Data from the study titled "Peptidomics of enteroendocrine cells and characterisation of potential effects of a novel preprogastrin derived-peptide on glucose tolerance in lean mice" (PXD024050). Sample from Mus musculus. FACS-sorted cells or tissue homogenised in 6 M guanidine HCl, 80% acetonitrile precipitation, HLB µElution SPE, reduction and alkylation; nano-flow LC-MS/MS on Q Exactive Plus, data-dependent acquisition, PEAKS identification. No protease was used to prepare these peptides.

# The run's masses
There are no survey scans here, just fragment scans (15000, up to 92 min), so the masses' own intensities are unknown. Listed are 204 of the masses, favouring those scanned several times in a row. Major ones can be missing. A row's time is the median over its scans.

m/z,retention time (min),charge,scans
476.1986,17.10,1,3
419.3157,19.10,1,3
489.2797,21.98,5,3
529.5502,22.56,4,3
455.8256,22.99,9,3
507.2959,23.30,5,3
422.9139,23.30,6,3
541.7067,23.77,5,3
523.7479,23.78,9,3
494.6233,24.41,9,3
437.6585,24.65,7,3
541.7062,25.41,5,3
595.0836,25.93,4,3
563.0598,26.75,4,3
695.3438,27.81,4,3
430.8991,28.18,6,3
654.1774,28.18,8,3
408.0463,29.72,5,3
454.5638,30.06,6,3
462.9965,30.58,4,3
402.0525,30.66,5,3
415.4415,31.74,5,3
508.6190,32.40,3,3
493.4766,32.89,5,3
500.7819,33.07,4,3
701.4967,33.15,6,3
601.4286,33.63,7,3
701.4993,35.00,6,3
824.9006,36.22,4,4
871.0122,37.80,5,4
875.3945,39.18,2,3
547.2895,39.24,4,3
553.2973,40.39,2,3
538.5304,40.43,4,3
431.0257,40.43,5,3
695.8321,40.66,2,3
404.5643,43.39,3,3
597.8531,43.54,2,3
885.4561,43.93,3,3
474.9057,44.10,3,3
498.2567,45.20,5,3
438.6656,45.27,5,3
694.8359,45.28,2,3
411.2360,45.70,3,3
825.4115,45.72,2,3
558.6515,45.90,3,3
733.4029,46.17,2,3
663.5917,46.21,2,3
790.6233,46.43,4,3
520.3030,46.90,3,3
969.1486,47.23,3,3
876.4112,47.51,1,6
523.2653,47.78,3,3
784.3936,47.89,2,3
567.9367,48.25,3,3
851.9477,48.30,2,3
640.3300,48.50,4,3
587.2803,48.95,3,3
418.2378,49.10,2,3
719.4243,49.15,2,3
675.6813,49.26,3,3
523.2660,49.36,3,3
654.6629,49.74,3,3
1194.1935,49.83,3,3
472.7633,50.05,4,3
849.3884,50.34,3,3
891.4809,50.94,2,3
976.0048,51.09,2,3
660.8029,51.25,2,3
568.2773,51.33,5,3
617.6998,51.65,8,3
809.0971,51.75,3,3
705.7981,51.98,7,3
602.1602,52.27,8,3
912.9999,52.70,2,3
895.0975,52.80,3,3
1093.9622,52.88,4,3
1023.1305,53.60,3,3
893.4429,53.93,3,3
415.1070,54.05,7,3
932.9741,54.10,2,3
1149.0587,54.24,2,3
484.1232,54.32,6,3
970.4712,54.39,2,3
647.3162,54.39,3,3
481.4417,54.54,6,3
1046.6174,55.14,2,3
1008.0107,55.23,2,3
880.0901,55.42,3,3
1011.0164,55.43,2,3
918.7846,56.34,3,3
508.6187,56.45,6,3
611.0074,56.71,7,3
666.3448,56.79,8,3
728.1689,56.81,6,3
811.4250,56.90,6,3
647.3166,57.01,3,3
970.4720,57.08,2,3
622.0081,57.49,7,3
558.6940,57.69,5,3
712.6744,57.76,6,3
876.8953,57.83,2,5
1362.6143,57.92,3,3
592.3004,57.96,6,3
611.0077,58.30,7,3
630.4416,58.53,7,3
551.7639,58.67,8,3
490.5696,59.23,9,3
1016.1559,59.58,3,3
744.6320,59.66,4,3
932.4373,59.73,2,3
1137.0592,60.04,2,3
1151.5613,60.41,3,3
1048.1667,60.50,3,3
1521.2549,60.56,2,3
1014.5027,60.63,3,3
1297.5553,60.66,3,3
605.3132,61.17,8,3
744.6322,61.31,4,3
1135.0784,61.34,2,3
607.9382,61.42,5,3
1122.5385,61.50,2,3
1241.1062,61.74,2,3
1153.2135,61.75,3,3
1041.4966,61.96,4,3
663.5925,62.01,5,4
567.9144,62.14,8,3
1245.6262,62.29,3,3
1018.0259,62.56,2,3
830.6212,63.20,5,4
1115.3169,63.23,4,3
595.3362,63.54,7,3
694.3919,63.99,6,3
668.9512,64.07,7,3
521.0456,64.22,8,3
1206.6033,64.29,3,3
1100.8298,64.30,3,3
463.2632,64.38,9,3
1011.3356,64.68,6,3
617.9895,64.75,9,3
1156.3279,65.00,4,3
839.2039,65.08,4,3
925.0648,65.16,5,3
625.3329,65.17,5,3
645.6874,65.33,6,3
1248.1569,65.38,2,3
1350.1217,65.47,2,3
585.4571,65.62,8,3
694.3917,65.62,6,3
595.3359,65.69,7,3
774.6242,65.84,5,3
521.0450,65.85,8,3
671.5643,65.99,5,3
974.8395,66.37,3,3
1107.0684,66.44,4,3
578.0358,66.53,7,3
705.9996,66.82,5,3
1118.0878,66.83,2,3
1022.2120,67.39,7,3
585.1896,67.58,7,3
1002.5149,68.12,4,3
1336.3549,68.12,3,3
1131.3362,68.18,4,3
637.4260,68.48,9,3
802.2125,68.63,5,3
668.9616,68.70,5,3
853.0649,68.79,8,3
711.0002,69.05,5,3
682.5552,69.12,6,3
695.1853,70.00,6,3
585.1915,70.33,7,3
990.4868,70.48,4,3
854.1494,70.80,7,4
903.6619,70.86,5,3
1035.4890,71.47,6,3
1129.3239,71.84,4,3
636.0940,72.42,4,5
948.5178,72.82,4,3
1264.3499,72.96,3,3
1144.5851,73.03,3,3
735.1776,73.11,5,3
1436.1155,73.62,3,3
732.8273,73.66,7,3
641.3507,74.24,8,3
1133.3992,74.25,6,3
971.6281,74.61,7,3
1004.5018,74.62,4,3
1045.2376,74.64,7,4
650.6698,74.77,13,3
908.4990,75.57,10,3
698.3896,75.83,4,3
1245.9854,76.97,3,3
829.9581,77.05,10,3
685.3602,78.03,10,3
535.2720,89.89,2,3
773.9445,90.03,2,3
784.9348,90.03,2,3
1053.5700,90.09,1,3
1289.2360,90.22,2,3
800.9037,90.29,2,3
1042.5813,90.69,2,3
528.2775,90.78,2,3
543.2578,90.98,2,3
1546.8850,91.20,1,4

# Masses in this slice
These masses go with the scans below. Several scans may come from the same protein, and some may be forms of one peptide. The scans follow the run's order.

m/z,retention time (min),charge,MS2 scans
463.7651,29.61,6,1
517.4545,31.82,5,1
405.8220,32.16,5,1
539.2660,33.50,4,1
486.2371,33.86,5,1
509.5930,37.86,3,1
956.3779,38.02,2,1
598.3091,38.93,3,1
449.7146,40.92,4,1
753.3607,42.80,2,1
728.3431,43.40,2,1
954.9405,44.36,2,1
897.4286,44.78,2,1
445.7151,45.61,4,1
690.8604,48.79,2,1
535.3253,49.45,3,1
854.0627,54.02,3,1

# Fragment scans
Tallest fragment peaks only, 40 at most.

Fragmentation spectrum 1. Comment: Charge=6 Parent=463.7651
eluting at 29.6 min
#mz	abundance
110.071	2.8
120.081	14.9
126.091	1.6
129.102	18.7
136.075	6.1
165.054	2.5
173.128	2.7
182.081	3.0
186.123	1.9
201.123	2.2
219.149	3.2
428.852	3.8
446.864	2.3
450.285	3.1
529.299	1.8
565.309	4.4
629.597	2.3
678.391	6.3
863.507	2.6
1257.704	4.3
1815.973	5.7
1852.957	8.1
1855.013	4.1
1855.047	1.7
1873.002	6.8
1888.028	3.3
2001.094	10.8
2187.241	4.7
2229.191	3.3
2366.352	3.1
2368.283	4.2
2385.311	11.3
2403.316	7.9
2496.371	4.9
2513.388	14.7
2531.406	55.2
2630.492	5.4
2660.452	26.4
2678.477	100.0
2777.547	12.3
Peak identities: 450.285 is y3 +RKF, 565.309 is y4 +D, 678.391 is y5 +L, 863.507 is y7 +GK, 2187.241 is y17, 2403.316 is y19 +TD, 2531.406 is y20 +K, 2678.477 is y21 +F, 2385.311 is y19-H2O, 2513.388 is y20-H2O, 1257.704 is y20-NH3^2, 2660.452 is y21-H2O, 219.149 is a2, 2777.547 is precursor, 186.123 is int(GK), 120.081 is F immonium
Proposed peptide: VFKTDRDRKERLIQEGKLDRKF
Match confidence: fairly confident, 90%
Lower-ranked matches: n/a
From: NADH dehydrogenase [ubiquinone] 1 beta subcomplex subunit 4 (Ndufb4, Q9CQC7)

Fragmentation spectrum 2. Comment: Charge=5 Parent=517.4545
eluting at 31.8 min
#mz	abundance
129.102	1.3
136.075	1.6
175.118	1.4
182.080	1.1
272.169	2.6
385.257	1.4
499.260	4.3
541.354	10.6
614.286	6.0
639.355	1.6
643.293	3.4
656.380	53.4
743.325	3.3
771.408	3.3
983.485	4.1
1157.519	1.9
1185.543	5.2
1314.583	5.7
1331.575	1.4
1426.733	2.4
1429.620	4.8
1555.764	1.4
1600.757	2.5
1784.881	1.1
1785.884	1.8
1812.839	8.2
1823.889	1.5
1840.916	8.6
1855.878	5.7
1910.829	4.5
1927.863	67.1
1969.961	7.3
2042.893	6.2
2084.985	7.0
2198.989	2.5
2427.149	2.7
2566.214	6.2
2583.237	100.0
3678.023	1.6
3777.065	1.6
Peak identities: 175.118 is y1 +R, 272.169 is y2 +P, 385.257 is y3 +I, 541.354 is y4 +R, 656.380 is y5 +D, 771.408 is y6 +D, 983.485 is y8 +PD, 1426.733 is y12, 1555.764 is y13 +E, 1840.916 is y15 +ER, 1969.961 is y16 +E, 2084.985 is y17 +D, 2427.149 is y21, 499.260 is b5, 614.286 is b6 +D, 743.325 is b7 +E, 1157.519 is b10 +ERE, 1331.575 is b12 +SS, 1600.757 is b14 +LR, 1812.839 is b16 +PD, 1927.863 is b17 +D, 643.293 is b17^3, 2042.893 is b18 +D, 2198.989 is b19 +R, 639.355 is y5-NH3, 1823.889 is y15-NH3, 1910.829 is b17-NH3, 2583.237 is precursor
Proposed peptide: RLGGDDEERESSLRPDDDRIPR
Match confidence: confident, 99%
Lower-ranked matches: n/a
From: Eukaryotic translation initiation factor 3 subunit A (Eif3a, P23116)

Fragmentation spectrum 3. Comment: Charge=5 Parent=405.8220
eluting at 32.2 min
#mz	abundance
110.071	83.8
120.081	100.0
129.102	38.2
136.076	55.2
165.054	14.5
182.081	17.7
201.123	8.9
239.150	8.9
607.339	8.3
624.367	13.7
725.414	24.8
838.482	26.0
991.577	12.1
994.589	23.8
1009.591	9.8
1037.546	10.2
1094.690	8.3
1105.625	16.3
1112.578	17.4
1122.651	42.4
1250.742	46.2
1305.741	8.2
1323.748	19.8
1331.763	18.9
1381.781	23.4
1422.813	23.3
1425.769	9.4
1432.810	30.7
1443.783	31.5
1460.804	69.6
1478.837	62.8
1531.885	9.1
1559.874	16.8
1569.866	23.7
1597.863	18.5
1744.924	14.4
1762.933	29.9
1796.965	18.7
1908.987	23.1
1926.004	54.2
Peak identities: 182.081 is y1 +Y, 1796.965 is y15, 1926.004 is y16 +E, 1422.813 is b13, 1559.874 is b14 +H, 1908.987 is y16-NH3, 201.123 is a2, 1531.885 is a14, 110.071 is H immonium, 120.081 is F immonium, 136.076 is Y immonium
Proposed peptide: VEVKRPRGVSLSNHHFY
Match confidence: fairly confident, 90%
Lower-ranked matches: n/a
From: Glucosidase 2 subunit beta (Prkcsh, O08795)

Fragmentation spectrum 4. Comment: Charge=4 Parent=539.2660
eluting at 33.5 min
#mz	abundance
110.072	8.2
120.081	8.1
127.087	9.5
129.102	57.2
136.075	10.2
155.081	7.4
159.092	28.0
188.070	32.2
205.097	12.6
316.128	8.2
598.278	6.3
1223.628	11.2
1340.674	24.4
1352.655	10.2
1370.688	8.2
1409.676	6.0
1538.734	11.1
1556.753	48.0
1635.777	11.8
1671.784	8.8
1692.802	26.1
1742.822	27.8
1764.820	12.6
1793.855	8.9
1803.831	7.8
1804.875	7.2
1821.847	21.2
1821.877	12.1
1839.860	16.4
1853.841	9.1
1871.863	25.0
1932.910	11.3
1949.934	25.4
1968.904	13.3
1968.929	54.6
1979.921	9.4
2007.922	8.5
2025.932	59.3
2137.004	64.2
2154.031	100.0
Peak identities: 205.097 is y1 +W, 1340.674 is y10, 1556.753 is y12 +SE, 1671.784 is y13 +D, 1742.822 is y14 +A, 1871.863 is y15 +E, 1968.929 is y16 +P, 2025.932 is y17 +G, 598.278 is b6, 1692.802 is b15, 1949.934 is b17 +KE, 316.128 is y2-H2O, 1538.734 is y12-H2O, 1853.841 is y15-H2O, 2007.922 is y17-H2O, 1932.910 is b17-NH3, 2154.031 is precursor, 127.087 is int(GP-CO), 155.081 is int(GP), 159.092 is W immonium
Proposed peptide: KGPEADSEWRRGPPEKEW
Match confidence: confident, 99%
Lower-ranked matches: n/a
From: Eukaryotic translation initiation factor 3 subunit A (Eif3a, P23116)

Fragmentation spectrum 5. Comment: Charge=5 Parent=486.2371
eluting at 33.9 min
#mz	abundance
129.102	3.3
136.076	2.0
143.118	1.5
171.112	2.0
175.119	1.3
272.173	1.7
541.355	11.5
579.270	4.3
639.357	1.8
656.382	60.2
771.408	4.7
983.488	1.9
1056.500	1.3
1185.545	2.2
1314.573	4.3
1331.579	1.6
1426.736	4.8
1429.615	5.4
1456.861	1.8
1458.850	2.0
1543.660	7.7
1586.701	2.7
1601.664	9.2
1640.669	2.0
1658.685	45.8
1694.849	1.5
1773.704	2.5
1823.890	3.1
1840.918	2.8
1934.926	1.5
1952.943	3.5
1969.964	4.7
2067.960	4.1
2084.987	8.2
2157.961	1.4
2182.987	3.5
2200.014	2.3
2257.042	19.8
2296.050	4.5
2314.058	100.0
Against scan 2, the neutral mass is about 156.09 Da lighter. Recurring here: scan 2's y4, y5, y6, y8, y12, y15, y16 and y17.
Peak identities: 175.119 is y1 +R, 272.173 is y2 +P, 541.355 is y4 +RI, 656.382 is y5 +D, 771.408 is y6 +D, 983.488 is y8 +PD, 1426.736 is y12, 1840.918 is y15 +ERE, 1969.964 is y16 +E, 2084.987 is y17 +D, 2200.014 is y18 +D, 2257.042 is y19 +G, 2314.058 is y20 +G, 171.112 is b2 +LG, 639.357 is y5-NH3, 1694.849 is y14-NH3, 1823.890 is y15-NH3, 1952.943 is y16-NH3, 2067.960 is y17-NH3, 2182.987 is y18-NH3, 2296.050 is y20-H2O, 143.118 is a2
Proposed peptide: LGGDDEERESSLRPDDDRIPR
Match confidence: confident, 99%
Lower-ranked matches: n/a
From: Eukaryotic translation initiation factor 3 subunit A (Eif3a, P23116)

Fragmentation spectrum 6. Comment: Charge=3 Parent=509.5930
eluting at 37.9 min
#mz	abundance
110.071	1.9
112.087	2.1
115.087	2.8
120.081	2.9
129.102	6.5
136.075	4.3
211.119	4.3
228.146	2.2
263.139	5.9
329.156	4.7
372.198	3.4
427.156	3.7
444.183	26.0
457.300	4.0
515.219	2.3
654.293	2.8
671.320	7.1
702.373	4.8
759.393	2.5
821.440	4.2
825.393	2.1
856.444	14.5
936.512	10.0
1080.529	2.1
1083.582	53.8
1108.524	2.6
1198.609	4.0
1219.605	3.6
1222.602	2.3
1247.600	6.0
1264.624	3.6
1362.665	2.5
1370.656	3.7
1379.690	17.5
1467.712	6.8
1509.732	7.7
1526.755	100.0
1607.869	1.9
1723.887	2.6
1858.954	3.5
Peak identities: 263.139 is y2 +PF, 702.373 is y5 +PWR, 759.393 is y6 +G, 856.444 is y7 +P, 1083.582 is y9 +AR, 1198.609 is y10 +D, 1370.656 is y12 +GD, 329.156 is b3 +RGD, 444.183 is b4 +D, 515.219 is b5 +A, 671.320 is b6 +R, 825.393 is b8 +PG, 1108.524 is b10 +PW, 1264.624 is b11 +R, 427.156 is b4-NH3, 654.293 is b6-NH3, 1247.600 is b11-NH3, 1080.529 is a10, 1526.755 is precursor, 228.146 is int(AR), 112.087 is R-NH3 immonium, 120.081 is F immonium
Proposed peptide: RGDDARPGPWRPF
Match confidence: confident, 99%
Lower-ranked matches: n/a
From: Eukaryotic translation initiation factor 3 subunit A (Eif3a, P23116)

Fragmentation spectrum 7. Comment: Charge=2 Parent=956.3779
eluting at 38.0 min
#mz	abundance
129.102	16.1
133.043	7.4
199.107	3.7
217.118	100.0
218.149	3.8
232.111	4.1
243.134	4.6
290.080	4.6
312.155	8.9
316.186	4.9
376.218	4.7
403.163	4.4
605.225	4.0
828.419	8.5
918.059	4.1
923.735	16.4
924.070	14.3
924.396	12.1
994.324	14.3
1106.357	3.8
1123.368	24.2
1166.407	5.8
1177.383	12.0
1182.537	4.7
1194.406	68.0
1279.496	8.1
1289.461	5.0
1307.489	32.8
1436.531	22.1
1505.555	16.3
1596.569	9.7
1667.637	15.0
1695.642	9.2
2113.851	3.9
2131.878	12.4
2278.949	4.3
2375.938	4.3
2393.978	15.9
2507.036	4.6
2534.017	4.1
Peak identities: 217.118 is y2 +PT, 316.186 is y3 +V, 605.225 is b5, 994.324 is b8 +C(+57.02)ND, 1123.368 is b9 +E, 1194.406 is b10 +A, 1307.489 is b11 +L, 1436.531 is b12 +E, 1596.569 is b13 +C(+57.02), 1695.642 is b14 +V, 199.107 is y2-H2O, 1177.383 is b10-NH3, 1166.407 is a10, 1279.496 is a11, 1667.637 is a14, 243.134 is int(LE), 290.080 is int(EC(+57.02)), 403.163 is int(LEC(+57.02)), 133.043 is C(cam) immonium
Proposed peptide: RC(+57.02)AGC(+57.02)C(+57.02)NDEALEC(+57.02)VPT
Match confidence: confident, 99%
Lower-ranked matches: n/a
From: Vascular endothelial growth factor A, long form (Vegfa, Q00731)

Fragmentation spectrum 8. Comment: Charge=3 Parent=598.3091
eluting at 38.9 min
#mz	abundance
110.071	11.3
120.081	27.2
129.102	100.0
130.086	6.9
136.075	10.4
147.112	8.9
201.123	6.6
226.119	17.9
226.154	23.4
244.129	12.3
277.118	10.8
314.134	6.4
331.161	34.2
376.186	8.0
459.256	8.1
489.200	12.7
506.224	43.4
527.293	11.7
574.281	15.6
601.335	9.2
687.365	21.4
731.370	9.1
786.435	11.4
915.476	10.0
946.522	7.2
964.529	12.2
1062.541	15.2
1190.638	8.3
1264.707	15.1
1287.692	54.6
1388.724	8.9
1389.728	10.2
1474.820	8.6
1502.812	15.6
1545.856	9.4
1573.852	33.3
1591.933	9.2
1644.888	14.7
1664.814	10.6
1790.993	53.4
Peak identities: 331.161 is y3 +PQS, 459.256 is y4 +K, 574.281 is y5 +D, 687.365 is y6 +I, 786.435 is y7 +V, 915.476 is y8 +E, 1062.541 is y9 +F, 1190.638 is y10 +K, 1287.692 is y11 +P, 1664.814 is y14 +FDD, 506.224 is b4, 731.370 is b6 +PK, 314.134 is y3-NH3, 489.200 is b4-NH3, 376.186 is int(FEV), 601.335 is int(PKFEV), 120.081 is F immonium
Proposed peptide: KFDDPKFEVIDKPQS
Match confidence: confident, 98%
Lower-ranked matches: n/a
From: ATP synthase peripheral stalk subunit F6, mitochondrial (Atp5pf, P97450)

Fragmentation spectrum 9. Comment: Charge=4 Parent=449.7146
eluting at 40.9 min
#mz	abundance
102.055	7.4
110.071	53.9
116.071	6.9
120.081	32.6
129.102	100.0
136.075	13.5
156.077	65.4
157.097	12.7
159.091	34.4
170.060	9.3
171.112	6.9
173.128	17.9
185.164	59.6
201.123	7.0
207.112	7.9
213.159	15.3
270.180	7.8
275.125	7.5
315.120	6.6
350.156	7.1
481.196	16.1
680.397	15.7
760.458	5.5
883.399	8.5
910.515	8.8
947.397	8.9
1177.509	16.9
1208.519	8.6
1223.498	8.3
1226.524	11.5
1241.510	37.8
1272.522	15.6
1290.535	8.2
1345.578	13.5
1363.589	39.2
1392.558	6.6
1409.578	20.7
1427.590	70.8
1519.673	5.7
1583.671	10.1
Peak identities: 156.077 is y1 +H, 350.156 is y3 +GH, 481.196 is y4 +M, 1241.510 is y11, 1427.590 is y12 +W, 1583.671 is y14 +GV, 213.159 is b2 +VL, 270.180 is b3 +G, 275.125 is y2-H2O, 1177.509 is y11-CH4SO, 1223.498 is y11-H2O, 1363.589 is y12-CH4SO, 1409.578 is y12-H2O, 1519.673 is y14-CH4SO, 185.164 is a2, 129.102 is int(GV-CO), 157.097 is int(GV), 171.112 is int(LG), 102.055 is E immonium, 110.071 is H immonium, 159.091 is W immonium
Proposed peptide: VLGVWGRVGM(+15.99)EDMGHH
Match confidence: fairly confident, 85%
Lower-ranked matches: n/a
From: Tubulointerstitial nephritis antigen-like (Tinagl1, Q99JR5)

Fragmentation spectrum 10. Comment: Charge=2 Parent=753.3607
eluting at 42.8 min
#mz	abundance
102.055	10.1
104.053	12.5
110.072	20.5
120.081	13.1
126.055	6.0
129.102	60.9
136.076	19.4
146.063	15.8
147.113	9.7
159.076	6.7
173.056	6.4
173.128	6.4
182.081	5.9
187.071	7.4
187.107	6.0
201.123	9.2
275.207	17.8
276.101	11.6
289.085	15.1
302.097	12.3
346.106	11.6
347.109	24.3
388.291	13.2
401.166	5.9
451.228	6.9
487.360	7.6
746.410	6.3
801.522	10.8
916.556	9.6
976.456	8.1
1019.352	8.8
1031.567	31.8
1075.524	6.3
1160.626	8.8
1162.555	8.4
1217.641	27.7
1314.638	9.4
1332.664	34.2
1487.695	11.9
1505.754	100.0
Peak identities: 147.113 is y1 +K, 275.207 is y2 +K, 388.291 is y3 +I, 487.360 is y4 +V, 801.522 is y7 +SNL, 1031.567 is y9 +DD, 1160.626 is y10 +E, 1217.641 is y11 +G, 1332.664 is y12 +D, 289.085 is b2 +(+42.01)-MD, 346.106 is b3 +G, 129.102 is y1-H2O, 146.063 is a1, 302.097 is int(DGE), 102.055 is E immonium, 104.053 is M immonium
Proposed peptide: (+42.01)-MDGEDDSNLVIKK
Match confidence: confident, 99%
Lower-ranked matches: n/a
From: PSME3-interacting protein (Psme3ip1, Q91WE2)

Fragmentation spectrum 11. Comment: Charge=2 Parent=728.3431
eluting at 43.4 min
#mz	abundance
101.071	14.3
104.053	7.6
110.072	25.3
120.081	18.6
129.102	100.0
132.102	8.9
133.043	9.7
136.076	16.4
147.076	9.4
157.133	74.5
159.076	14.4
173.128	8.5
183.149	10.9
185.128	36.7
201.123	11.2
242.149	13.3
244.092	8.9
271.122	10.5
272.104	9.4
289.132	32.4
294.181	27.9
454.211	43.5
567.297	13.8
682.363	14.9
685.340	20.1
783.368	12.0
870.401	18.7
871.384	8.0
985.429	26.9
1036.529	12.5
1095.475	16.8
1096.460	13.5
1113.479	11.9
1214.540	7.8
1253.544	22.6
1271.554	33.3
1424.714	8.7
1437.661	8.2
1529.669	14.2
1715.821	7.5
Peak identities: 294.181 is y2 +KF, 454.211 is y3 +C(+57.02), 567.297 is y4 +I, 783.368 is y6 +TD, 870.401 is y7 +S, 985.429 is y8 +D, 1113.479 is y9 +Q, 1214.540 is y10 +T, 1271.554 is y11 +G, 185.128 is b2 +AL, 242.149 is b3 +G, 1095.475 is y9-H2O, 1096.460 is y9-NH3, 1253.544 is y11-H2O, 871.384 is b9-H2O, 157.133 is a2, 159.076 is int(GT), 244.092 is int(QD), 289.132 is int(C(+57.02)K), 101.071 is Q immonium, 120.081 is F immonium, 133.043 is C(cam) immonium
Proposed peptide: ALGTQDSTDIC(+57.02)KF
Match confidence: confident, 99%
Lower-ranked matches: n/a
From: Sorting nexin-6 (Snx6, Q6P8X1)

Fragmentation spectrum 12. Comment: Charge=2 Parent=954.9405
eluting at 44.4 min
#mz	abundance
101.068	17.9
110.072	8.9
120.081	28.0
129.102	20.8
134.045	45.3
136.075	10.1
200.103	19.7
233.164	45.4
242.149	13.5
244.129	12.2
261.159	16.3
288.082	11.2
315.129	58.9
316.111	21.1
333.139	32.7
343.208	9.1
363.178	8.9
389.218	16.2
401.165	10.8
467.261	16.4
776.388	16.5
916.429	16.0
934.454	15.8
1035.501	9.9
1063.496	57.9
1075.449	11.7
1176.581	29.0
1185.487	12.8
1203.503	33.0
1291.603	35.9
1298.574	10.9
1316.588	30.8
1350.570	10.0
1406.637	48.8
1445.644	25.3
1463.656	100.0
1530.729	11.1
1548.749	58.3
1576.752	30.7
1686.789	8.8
Peak identities: 134.045 is y1 +D, 333.139 is y3 +QA, 261.159 is b2 +FI, 389.218 is b3 +Q, 776.388 is b6 +AC(+57.02)R, 934.454 is b8 +GT, 1063.496 is b9 +E, 1176.581 is b10 +L, 1291.603 is b11 +D, 1406.637 is b12 +D, 1463.656 is b13 +G, 1576.752 is b14 +I, 315.129 is y3-H2O, 316.111 is y3-NH3, 1445.644 is b13-H2O, 1686.789 is b15-H2O, 233.164 is a2, 1035.501 is a9, 1548.749 is a14, 200.103 is int(QA), 242.149 is int(IQ), 288.082 is int(DDG), 401.165 is int(LDDG), 120.081 is F immonium
Proposed peptide: FIQAC(+57.02)RGTELDDGIQAD
Match confidence: confident, 99%
Lower-ranked matches: n/a
From: Caspase-7 (Casp7, P97864)

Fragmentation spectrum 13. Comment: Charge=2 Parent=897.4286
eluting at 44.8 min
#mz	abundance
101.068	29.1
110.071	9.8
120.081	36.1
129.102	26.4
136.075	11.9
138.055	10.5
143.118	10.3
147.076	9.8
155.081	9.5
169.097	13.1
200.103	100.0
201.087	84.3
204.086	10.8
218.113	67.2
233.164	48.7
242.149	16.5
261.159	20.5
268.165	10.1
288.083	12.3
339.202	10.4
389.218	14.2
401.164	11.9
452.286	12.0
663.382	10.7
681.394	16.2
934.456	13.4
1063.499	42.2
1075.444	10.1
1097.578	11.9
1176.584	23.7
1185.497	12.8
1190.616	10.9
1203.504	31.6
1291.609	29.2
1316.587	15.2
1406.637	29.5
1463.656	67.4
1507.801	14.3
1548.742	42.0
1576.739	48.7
Against scan 12, this peptide measures about 115.02 Da lighter. Shared peaks include that scan's b3, b8, b9, b10, b11, b12, b13 and b14. Shifted by that mass: that scan's y3 to 218.113 (y2 here).
Peak identities: 218.113 is y2 +QA, 261.159 is b2 +FI, 389.218 is b3 +Q, 934.456 is b8, 1063.499 is b9 +E, 1176.584 is b10 +L, 1291.609 is b11 +D, 1406.637 is b12 +D, 1463.656 is b13 +G, 1576.739 is b14 +I, 200.103 is y2-H2O, 201.087 is y2-NH3, 1316.587 is y12-H2O, 233.164 is a2, 1548.742 is a14, 242.149 is int(IQ), 288.083 is int(DDG), 401.164 is int(LDDG), 120.081 is F immonium
Proposed peptide: FIQAC(+57.02)RGTELDDGIQA
Match confidence: confident, 99%
Lower-ranked matches: n/a
From: Caspase-7 (Casp7, P97864)

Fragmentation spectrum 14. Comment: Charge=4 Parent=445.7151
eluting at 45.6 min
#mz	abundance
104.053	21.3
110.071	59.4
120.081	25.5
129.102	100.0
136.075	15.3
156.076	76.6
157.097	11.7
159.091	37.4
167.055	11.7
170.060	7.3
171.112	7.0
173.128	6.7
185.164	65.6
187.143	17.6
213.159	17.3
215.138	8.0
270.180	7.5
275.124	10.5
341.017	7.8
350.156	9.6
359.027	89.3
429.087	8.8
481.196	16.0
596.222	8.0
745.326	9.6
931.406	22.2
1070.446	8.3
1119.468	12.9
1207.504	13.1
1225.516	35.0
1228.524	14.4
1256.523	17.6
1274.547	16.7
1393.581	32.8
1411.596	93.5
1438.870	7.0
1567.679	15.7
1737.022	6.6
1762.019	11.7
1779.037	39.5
Compared with scan 9, this peptide measures about 16.00 Da lighter. Recurring here: that scan's b2, b3, y1, y3 and y4. Shifted by that mass: scan 9's y11 to 1225.516, y12 to 1411.596, y14 to 1567.679.
Peak identities: 156.076 is y1 +H, 350.156 is y3 +GH, 481.196 is y4 +M, 596.222 is y5 +D, 1225.516 is y11, 1411.596 is y12 +W, 1567.679 is y14 +GV, 213.159 is b2 +VL, 270.180 is b3 +G, 275.124 is y2-H2O, 1207.504 is y11-H2O, 1393.581 is y12-H2O, 185.164 is a2, 129.102 is int(GV-CO), 157.097 is int(GV), 171.112 is int(LG), 104.053 is M immonium, 110.071 is H immonium, 159.091 is W immonium
Proposed peptide: VLGVWGRVGMEDMGHH
Match confidence: confident, 99%
Lower-ranked matches: n/a
From: Tubulointerstitial nephritis antigen-like (Tinagl1, Q99JR5)

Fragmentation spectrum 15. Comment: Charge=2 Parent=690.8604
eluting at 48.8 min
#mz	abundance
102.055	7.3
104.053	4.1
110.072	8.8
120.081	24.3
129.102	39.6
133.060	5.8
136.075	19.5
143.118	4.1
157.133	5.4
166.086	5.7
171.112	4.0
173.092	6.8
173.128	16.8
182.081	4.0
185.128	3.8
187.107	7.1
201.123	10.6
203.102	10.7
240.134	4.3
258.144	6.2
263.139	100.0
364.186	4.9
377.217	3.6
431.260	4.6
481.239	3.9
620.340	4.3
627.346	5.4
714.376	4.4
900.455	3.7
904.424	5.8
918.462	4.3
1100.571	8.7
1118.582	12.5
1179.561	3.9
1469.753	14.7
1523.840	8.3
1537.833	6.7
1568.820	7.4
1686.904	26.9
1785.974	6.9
Peak identities: 166.086 is y1 +F, 263.139 is y2 +P, 364.186 is y3 +T, 201.123 is b2 +SL, 258.144 is b3 +G, 620.340 is b6 +FSK, 1118.582 is b12, 240.134 is b3-H2O, 1100.571 is b12-H2O, 173.128 is a2, 143.118 is int(LG-CO), 171.112 is int(LG), 173.092 is int(AT), 120.081 is F immonium
Proposed peptide: SLGFSKPAASATPF
Match confidence: fairly confident, 90%
Lower-ranked matches: n/a
From: Nucleoporin p58/p45 (Nup58, Q8R332)

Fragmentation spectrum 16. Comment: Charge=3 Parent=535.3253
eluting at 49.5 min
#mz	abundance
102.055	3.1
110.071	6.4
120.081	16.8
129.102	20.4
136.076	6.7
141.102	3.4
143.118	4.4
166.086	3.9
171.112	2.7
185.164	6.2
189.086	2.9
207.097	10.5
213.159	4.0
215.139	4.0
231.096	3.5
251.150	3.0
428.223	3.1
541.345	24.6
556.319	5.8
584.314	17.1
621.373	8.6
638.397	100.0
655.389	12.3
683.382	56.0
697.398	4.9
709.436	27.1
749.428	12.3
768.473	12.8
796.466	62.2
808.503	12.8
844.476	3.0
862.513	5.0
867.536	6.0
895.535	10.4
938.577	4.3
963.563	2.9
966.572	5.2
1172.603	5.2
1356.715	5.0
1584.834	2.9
Peak identities: 541.345 is y5, 638.397 is y6 +P, 709.436 is y7 +A, 808.503 is y8 +V, 428.223 is b4, 584.314 is b6 +GV, 683.382 is b7 +V, 796.466 is b8 +L, 895.535 is b9 +V, 966.572 is b10 +A, 621.373 is y6-NH3, 120.081 is b2-NH3^2, 556.319 is a6, 655.389 is a7, 768.473 is a8, 867.536 is a9, 938.577 is a10, 143.118 is int(VA-CO), 171.112 is int(VA), 185.164 is int(VL-CO), 213.159 is int(VL)
Proposed peptide: VRGDGVVLVAPPLRVG
Match confidence: fairly confident, 90%
Lower-ranked matches: n/a
From: U6 snRNA-associated Sm-like protein LSm3 (Lsm3, P62311)

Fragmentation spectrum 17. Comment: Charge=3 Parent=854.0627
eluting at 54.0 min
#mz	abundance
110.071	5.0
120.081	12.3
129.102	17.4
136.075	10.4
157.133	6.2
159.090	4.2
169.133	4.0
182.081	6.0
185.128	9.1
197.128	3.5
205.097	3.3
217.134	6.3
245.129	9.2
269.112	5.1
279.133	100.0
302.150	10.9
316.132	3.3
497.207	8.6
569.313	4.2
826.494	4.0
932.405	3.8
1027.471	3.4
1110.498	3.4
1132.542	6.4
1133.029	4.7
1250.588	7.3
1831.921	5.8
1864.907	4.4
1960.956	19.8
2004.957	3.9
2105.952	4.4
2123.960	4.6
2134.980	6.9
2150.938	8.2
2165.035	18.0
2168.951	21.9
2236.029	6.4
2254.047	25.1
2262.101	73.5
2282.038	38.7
Peak identities: 182.081 is y1 +Y, 279.133 is y2 +P, 245.129 is b2 +FP, 932.405 is b8, 2168.951 is b19, 2282.038 is b20 +I, 1027.471 is b9-H2O, 2150.938 is b19-H2O, 217.134 is a2, 2254.047 is a20, 169.133 is int(PV-CO), 197.128 is int(PV), 120.081 is F immonium, 136.075 is Y immonium
Proposed peptide: FPVDDDDKIVGGYTC(+57.02)RENSIPY
Match confidence: tentative, 60%
Lower-ranked matches: n/a
From: Trypsin-5 (Try5, Q9QUK9), if the peptide is right

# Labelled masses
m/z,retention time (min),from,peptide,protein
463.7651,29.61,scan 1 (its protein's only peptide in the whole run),VFKTDRDRKERLIQEGKLDRKF,Ndufb4 (rests on one peptide)
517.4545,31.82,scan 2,RLGGDDEERESSLRPDDDRIPR,Eif3a
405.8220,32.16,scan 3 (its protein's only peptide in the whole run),VEVKRPRGVSLSNHHFY,Prkcsh (rests on one peptide)
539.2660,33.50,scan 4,KGPEADSEWRRGPPEKEW,Eif3a
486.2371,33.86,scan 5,LGGDDEERESSLRPDDDRIPR,Eif3a
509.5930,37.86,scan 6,RGDDARPGPWRPF,Eif3a
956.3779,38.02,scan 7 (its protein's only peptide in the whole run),RC(+57.02)AGC(+57.02)C(+57.02)NDEALEC(+57.02)VPT,Vegfa (rests on one peptide)
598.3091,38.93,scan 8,KFDDPKFEVIDKPQS,Atp5pf
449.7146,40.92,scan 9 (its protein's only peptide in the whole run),VLGVWGRVGM(+15.99)EDMGHH,Tinagl1 (rests on one peptide)
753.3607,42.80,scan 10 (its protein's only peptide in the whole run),(+42.01)-MDGEDDSNLVIKK,Psme3ip1 (rests on one peptide)
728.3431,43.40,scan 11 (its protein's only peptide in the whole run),ALGTQDSTDIC(+57.02)KF,Snx6 (rests on one peptide)
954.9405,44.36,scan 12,FIQAC(+57.02)RGTELDDGIQAD,Casp7
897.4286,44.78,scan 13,FIQAC(+57.02)RGTELDDGIQA,Casp7
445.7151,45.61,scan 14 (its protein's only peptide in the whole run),VLGVWGRVGMEDMGHH,Tinagl1 (rests on one peptide)
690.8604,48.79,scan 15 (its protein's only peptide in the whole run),SLGFSKPAASATPF,Nup58 (rests on one peptide)
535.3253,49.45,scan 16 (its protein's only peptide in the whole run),VRGDGVVLVAPPLRVG,Lsm3 (rests on one peptide)
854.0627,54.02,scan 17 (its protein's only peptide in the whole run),FPVDDDDKIVGGYTC(+57.02)RENSIPY (uncertain),"Try5, if the peptide is right (rests on one peptide)"

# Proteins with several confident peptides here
- Scans 2, 4, 5 and 6: 4 peptides of Eukaryotic translation initiation factor 3 subunit A (Eif3a, P23116). These scans cover residues 901-918, 938-959 and 1121-1133 of its 1344 residues.
- Scans 12 and 13: 2 peptides of Caspase-7 (Casp7, P97864). These scans cover residues 182-198 of its 303 residues.